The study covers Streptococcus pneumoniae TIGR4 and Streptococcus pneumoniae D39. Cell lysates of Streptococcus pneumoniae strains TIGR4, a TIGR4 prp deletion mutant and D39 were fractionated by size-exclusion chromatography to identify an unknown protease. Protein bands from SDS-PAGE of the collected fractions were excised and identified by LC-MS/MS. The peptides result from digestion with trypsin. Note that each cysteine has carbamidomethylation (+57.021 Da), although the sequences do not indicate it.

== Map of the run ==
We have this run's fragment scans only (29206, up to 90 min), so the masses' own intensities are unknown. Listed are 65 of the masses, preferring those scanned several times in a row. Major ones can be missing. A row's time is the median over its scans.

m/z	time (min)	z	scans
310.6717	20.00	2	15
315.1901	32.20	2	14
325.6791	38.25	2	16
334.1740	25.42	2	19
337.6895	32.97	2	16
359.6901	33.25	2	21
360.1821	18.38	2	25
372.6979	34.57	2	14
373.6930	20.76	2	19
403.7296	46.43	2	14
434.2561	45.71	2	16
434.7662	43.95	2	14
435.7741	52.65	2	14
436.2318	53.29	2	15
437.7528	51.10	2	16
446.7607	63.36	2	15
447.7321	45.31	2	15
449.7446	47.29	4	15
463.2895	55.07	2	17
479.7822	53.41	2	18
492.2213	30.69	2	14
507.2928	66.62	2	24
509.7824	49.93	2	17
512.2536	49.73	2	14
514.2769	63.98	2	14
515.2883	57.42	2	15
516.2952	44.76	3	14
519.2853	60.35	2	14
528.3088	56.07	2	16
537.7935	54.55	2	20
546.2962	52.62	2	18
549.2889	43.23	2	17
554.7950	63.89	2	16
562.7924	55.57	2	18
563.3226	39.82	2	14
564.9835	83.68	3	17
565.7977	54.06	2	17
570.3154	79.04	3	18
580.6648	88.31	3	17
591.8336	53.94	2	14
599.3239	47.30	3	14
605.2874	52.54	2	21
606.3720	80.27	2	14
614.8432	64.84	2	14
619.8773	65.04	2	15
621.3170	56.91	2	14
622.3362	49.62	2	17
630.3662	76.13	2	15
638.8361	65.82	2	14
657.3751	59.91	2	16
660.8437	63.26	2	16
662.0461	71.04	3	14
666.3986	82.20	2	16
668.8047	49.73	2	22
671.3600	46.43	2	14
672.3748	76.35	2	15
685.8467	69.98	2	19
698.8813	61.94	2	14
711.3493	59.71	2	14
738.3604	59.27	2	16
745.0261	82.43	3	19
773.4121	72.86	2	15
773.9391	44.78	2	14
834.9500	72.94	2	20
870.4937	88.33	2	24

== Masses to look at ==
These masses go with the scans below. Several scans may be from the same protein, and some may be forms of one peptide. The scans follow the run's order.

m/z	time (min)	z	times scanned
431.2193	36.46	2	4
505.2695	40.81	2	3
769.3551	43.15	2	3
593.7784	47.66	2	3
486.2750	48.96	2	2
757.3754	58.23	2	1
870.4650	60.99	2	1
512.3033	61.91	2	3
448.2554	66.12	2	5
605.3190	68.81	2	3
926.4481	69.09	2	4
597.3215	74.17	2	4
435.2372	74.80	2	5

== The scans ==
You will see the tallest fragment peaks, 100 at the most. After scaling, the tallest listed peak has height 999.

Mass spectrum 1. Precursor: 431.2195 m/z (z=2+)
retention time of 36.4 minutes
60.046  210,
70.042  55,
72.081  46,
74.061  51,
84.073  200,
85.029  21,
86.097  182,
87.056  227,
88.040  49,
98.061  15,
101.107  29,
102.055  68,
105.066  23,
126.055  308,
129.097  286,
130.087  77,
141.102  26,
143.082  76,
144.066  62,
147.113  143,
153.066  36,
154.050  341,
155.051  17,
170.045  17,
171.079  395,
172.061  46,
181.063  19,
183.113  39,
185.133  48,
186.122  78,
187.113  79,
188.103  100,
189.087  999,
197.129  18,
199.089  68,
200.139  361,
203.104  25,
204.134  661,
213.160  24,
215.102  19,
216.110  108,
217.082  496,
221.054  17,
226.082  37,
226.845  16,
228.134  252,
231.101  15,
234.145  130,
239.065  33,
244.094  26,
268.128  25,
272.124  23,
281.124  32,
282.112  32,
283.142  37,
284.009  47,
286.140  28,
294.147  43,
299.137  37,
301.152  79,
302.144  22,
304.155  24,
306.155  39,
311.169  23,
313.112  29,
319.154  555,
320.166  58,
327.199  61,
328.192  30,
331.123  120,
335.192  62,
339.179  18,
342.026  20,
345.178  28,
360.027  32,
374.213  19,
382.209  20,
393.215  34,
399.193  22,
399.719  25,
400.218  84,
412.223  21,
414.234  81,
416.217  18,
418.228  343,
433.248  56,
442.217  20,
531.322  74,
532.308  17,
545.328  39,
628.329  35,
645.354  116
Shortlist:
  SENIVDGK (confidence 0.99)
Peak identities:
60.05  imm(S)
72.08  imm(V)
86.10  imm(L/I)
87.06  imm(N)
88.04  imm(D)
101.11  imm(K)
102.06  imm(E)
130.09  y1-NH3
147.11  y1
186.12  y2-H2O
189.09  a2
204.13  y2
217.08  b2
272.12  int VDG
301.15  y3-H2O
313.11  b3-H2O
331.12  b3
400.22  y4-H2O
418.23  y4
628.33  y6-NH3
645.35  y6

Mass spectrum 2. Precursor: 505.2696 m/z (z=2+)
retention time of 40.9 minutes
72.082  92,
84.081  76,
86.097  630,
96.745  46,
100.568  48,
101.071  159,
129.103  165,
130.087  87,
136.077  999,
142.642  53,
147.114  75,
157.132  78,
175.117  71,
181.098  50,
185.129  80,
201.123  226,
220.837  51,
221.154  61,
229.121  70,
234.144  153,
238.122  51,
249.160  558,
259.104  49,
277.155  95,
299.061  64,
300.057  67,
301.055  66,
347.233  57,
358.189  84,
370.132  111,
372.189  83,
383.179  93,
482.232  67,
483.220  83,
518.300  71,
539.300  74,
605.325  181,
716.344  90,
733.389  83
Shortlist:
  LYQSGNLSK (confidence 0.99)
Peak identities:
84.08  imm(K-NH3)
86.10  imm(L/I)
101.07  imm(Q)
129.10  y1-H2O
130.09  y1-NH3
136.08  imm(Y)
147.11  y1
201.12  int LS
234.14  y2
249.16  a2
259.10  int SGN
277.16  b2
347.23  y3
358.19  y7-H2O++
372.19  int SGNL
518.30  y5
605.33  y6
716.34  y7-NH3
733.39  y7

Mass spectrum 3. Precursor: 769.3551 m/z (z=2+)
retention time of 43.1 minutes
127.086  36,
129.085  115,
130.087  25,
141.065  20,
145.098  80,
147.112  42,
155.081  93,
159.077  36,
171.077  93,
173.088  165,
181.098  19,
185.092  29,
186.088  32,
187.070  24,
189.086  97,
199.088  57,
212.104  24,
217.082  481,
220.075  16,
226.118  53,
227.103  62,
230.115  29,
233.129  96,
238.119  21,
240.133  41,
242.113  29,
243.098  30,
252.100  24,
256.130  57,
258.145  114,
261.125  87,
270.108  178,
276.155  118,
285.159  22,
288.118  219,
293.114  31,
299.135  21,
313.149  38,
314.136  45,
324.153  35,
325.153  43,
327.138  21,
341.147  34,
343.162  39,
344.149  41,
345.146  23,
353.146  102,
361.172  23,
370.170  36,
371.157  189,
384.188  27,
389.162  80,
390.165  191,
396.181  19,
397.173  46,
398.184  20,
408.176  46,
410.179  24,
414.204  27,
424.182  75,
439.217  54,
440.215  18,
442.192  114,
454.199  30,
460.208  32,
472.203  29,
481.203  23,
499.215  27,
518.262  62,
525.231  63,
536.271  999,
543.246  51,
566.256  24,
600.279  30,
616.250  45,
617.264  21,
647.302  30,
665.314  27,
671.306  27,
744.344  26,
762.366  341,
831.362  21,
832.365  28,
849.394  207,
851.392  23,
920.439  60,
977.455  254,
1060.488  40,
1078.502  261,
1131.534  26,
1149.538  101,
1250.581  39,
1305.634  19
Shortlist:
  TDATATGASPEPYEK (confidence 0.99)
Peak identities:
130.09  y1-NH3
141.07  int TG-H2O
147.11  y1
159.08  int TG
185.09  int SP
187.07  int DA
189.09  a2
212.10  int ATG-H2O
217.08  b2
227.10  int PE
230.12  int ATG
233.13  int PY-CO
238.12  int ASP-H2O
256.13  int ASP
258.15  y2-H2O
261.13  int PY
270.11  b3-H2O
276.16  y2
288.12  b3
293.11  int YE
313.15  int GASP
314.14  int SPE
324.15  int PEP
361.17  a4
371.16  b4-H2O
389.16  b4
390.17  int EPY
439.22  y3
442.19  b5-H2O
460.21  b5
518.26  y4-H2O
536.27  y4
543.25  b6-H2O
647.30  y5-H2O
665.31  y5
671.31  b8-H2O
762.37  y6
832.37  y7-NH3
849.39  y7
920.44  y8
977.46  y9
1060.49  y10-H2O
1078.50  y10
1131.53  y11-H2O
1149.54  y11
1250.58  y12

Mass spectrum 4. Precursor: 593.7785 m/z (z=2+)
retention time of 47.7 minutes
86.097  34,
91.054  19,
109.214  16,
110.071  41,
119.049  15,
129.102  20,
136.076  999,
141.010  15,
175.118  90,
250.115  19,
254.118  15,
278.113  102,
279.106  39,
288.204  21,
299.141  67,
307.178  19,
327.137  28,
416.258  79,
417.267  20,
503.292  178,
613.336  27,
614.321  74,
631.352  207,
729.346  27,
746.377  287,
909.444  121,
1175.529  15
Shortlist:
  GGYYDQSGALR (confidence 0.99)
Peak identities:
86.10  imm(L/I)
136.08  imm(Y)
175.12  y1
250.12  a3
278.11  b3
288.20  y2
307.18  y6-H2O++
416.26  y4
503.29  y5
613.34  y6-H2O
614.32  y6-NH3
631.35  y6
729.35  y7-NH3
746.38  y7
909.44  y8

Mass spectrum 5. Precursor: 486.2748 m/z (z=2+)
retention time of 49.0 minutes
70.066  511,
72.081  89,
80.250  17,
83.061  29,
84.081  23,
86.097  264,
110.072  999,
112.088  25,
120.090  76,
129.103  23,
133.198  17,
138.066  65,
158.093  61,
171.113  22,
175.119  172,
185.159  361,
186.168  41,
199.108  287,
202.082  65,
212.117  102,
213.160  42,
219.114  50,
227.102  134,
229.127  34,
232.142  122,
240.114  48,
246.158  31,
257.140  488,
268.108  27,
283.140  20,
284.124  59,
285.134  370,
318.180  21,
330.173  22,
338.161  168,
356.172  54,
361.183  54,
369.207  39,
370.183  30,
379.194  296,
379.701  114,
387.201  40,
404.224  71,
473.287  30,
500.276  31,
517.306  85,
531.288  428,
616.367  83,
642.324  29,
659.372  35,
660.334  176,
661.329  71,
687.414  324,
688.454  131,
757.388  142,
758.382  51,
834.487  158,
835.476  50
Shortlist:
  HFAVIGTAR (confidence 0.99)
Peak identities:
72.08  imm(V)
86.10  imm(L/I)
110.07  imm(H)
112.09  imm(R-NH3)
158.09  y1-NH3
171.11  int AV
175.12  y1
219.11  int FA
229.13  y2-NH3
246.16  y2
257.14  a2
285.13  b2
318.18  int FAV
330.17  y3-NH3
338.16  b3-H2O
356.17  b3
387.20  y4-NH3
404.22  y4
500.28  y5-NH3
517.31  y5
616.37  y6
687.41  y7
834.49  y8
Looks chimeric with: LVPEGIEGR, charge 2, m/z 485.27; its peaks: b2 213.16, y2 232.14, y3 361.18, y5 531.29, y6 660.33, y7 757.39

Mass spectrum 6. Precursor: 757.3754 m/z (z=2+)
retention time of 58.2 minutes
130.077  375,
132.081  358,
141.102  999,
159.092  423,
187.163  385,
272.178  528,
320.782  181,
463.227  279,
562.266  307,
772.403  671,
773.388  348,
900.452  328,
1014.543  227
Shortlist:
  LWAENGAPLHDYK (confidence 0.90)
Peak identities:
159.09  imm(W)
272.18  a2
463.23  int PLHD
562.27  y4
772.40  y6
900.45  y8

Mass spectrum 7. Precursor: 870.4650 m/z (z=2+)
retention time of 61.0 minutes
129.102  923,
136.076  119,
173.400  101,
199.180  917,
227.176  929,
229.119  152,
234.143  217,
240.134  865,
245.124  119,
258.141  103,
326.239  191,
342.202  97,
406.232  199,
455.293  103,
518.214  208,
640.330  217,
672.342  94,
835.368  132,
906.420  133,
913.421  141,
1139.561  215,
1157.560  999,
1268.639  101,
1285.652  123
Shortlist:
  LIVEKPFGTDYATASK (confidence 0.99)
Peak identities:
129.10  y1-H2O
136.08  imm(Y)
199.18  a2
227.18  b2
229.12  int VE
234.14  y2
326.24  b3
342.20  int IVE
406.23  y4
455.29  b4
640.33  y6
913.42  y9
1157.56  y11
1268.64  y12-NH3
1285.65  y12

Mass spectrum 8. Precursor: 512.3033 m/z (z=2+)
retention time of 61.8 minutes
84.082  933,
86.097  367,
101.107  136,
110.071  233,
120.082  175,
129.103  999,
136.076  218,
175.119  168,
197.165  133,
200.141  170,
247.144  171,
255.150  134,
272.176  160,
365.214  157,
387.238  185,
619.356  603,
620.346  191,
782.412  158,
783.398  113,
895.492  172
Shortlist:
  KLYPSLFR (confidence 0.99)
Peak identities:
84.08  imm(K-NH3)
86.10  imm(L/I)
101.11  a1
120.08  imm(F)
136.08  imm(Y)
175.12  y1
387.24  b3-H2O
619.36  y5
782.41  y6
895.49  y7

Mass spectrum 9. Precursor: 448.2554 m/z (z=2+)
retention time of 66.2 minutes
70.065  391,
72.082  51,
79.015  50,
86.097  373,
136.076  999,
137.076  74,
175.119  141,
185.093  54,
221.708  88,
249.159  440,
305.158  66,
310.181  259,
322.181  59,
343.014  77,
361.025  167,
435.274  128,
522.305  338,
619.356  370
Shortlist:
  LYPSLFR (confidence 0.99)
Peak identities:
70.07  imm(P)
86.10  imm(L/I)
136.08  imm(Y)
175.12  y1
185.09  int PS
249.16  a2
305.16  y2-NH3
310.18  y5++
322.18  y2
435.27  y3
522.31  y4
619.36  y5

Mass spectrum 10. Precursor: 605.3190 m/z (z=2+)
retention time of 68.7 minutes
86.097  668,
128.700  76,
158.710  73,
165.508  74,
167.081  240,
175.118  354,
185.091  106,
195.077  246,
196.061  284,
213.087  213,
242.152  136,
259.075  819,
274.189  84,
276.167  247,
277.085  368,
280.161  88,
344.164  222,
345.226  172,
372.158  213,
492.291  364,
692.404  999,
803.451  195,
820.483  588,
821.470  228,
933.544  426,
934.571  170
Shortlist:
  EM(+15.99)IQSIFAVR (confidence 0.99)
Peak identities:
86.10  imm(L/I)
175.12  y1
213.09  b2-CH4SO
242.15  int IQ
259.08  b2-H2O
274.19  y2
277.09  b2
345.23  y3
372.16  b3-H2O
492.29  y4
692.40  y6
803.45  y7-NH3
820.48  y7
933.54  y8

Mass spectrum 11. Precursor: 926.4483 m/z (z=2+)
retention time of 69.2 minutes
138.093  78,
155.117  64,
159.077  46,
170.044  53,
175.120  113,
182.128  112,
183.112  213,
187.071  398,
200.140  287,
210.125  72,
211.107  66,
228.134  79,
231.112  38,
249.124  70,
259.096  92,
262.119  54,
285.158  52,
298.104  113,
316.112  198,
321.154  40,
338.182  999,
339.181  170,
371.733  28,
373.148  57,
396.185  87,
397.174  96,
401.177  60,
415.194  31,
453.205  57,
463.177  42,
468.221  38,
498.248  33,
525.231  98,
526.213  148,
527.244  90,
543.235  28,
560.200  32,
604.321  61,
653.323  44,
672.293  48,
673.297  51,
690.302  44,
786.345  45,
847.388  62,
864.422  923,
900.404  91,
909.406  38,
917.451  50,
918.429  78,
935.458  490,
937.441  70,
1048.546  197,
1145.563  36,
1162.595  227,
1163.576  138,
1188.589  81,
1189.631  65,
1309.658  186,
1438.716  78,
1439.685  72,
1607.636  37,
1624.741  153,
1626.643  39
Shortlist:
  QVGEEFNLAPNSLDYR (confidence 0.99)
Peak identities:
159.08  int GE-CO
175.12  y1
187.07  int GE
200.14  a2
210.13  b2-H2O
211.11  b2-NH3
228.13  b2
262.12  int FN
285.16  b3
298.10  int GEE-H2O
316.11  int GEE
321.15  y2-NH3
338.18  y2
396.19  b4-H2O
397.17  b4-NH3
453.21  y3
525.23  b5-H2O
526.21  b5-NH3
527.24  int PNSLD
543.24  b5
653.32  y5
672.29  b6-H2O
690.30  b6
786.35  b7-H2O
847.39  y7-NH3
864.42  y7
900.40  b8-NH3
917.45  b8
918.43  y8-NH3
935.46  y8
1048.55  y9
1145.56  y10-NH3
1162.60  y10
1309.66  y11
1438.72  y12
1624.74  y14

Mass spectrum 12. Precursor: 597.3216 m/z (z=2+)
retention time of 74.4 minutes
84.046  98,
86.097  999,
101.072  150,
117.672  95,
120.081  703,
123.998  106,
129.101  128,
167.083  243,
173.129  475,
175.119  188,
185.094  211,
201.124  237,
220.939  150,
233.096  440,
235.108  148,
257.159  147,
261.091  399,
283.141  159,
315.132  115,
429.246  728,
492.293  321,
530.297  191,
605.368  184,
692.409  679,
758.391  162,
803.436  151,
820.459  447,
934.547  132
Relative to scan 10, the neutral mass is about 15.99 Da lighter. The peaks in common include that scan's y1, y4 and y6. Moved by the same mass: that scan's b2 to 261.09.
Shortlist:
  EMIQSIFAVR (confidence 0.99)
Peak identities:
86.10  imm(L/I)
101.07  imm(Q)
120.08  imm(F)
173.13  int SI-CO
175.12  y1
201.12  int SI
233.10  a2
257.16  y2-NH3
261.09  b2
492.29  y4
605.37  y5
692.41  y6
803.44  y7-NH3
820.46  y7

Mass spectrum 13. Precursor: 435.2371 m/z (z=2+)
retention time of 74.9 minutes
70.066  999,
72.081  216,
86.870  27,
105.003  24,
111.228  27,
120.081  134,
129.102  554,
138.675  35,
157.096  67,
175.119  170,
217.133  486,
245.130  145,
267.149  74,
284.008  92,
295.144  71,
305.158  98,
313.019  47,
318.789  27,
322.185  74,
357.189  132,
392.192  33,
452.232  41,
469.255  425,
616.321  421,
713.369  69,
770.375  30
Shortlist:
  GVPFFFR (confidence 0.99)
Peak identities:
70.07  imm(P)
72.08  imm(V)
120.08  imm(F)
129.10  a2
157.10  b2
175.12  y1
267.15  int FF-CO
295.14  int FF
305.16  y2-NH3
322.19  y2
357.19  y5++
392.19  int PFF
452.23  y3-NH3
469.26  y3
616.32  y4
713.37  y5

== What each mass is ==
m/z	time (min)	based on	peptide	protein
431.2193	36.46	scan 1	SENIVDGK	zwf
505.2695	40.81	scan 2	LYQSGNLSK	zwf
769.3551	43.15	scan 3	TDATATGASPEPYEK	zwf
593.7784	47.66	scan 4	GGYYDQSGALR	zwf
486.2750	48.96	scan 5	HFAVIGTAR	zwf
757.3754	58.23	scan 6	LWAENGAPLHDYK	zwf
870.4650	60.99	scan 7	LIVEKPFGTDYATASK	zwf
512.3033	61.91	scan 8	KLYPSLFR	zwf
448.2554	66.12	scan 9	LYPSLFR	zwf
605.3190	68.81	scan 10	EM(+15.99)IQSIFAVR	zwf
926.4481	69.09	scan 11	QVGEEFNLAPNSLDYR	zwf
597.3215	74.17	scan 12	EMIQSIFAVR	zwf
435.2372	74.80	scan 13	GVPFFFR	zwf

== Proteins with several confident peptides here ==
- Scans 1, 2, 3, 4, 5, 6, 7, 8, 9, 10, 11, 12 and 13: 12 peptides of Glucose-6-phosphate 1-dehydrogenase (zwf, O54537). These scans cover residues 20-45, 131-138, 143-158, 182-191, 223-233, 330-336, 386-416 and 448-460 of its 495 residues.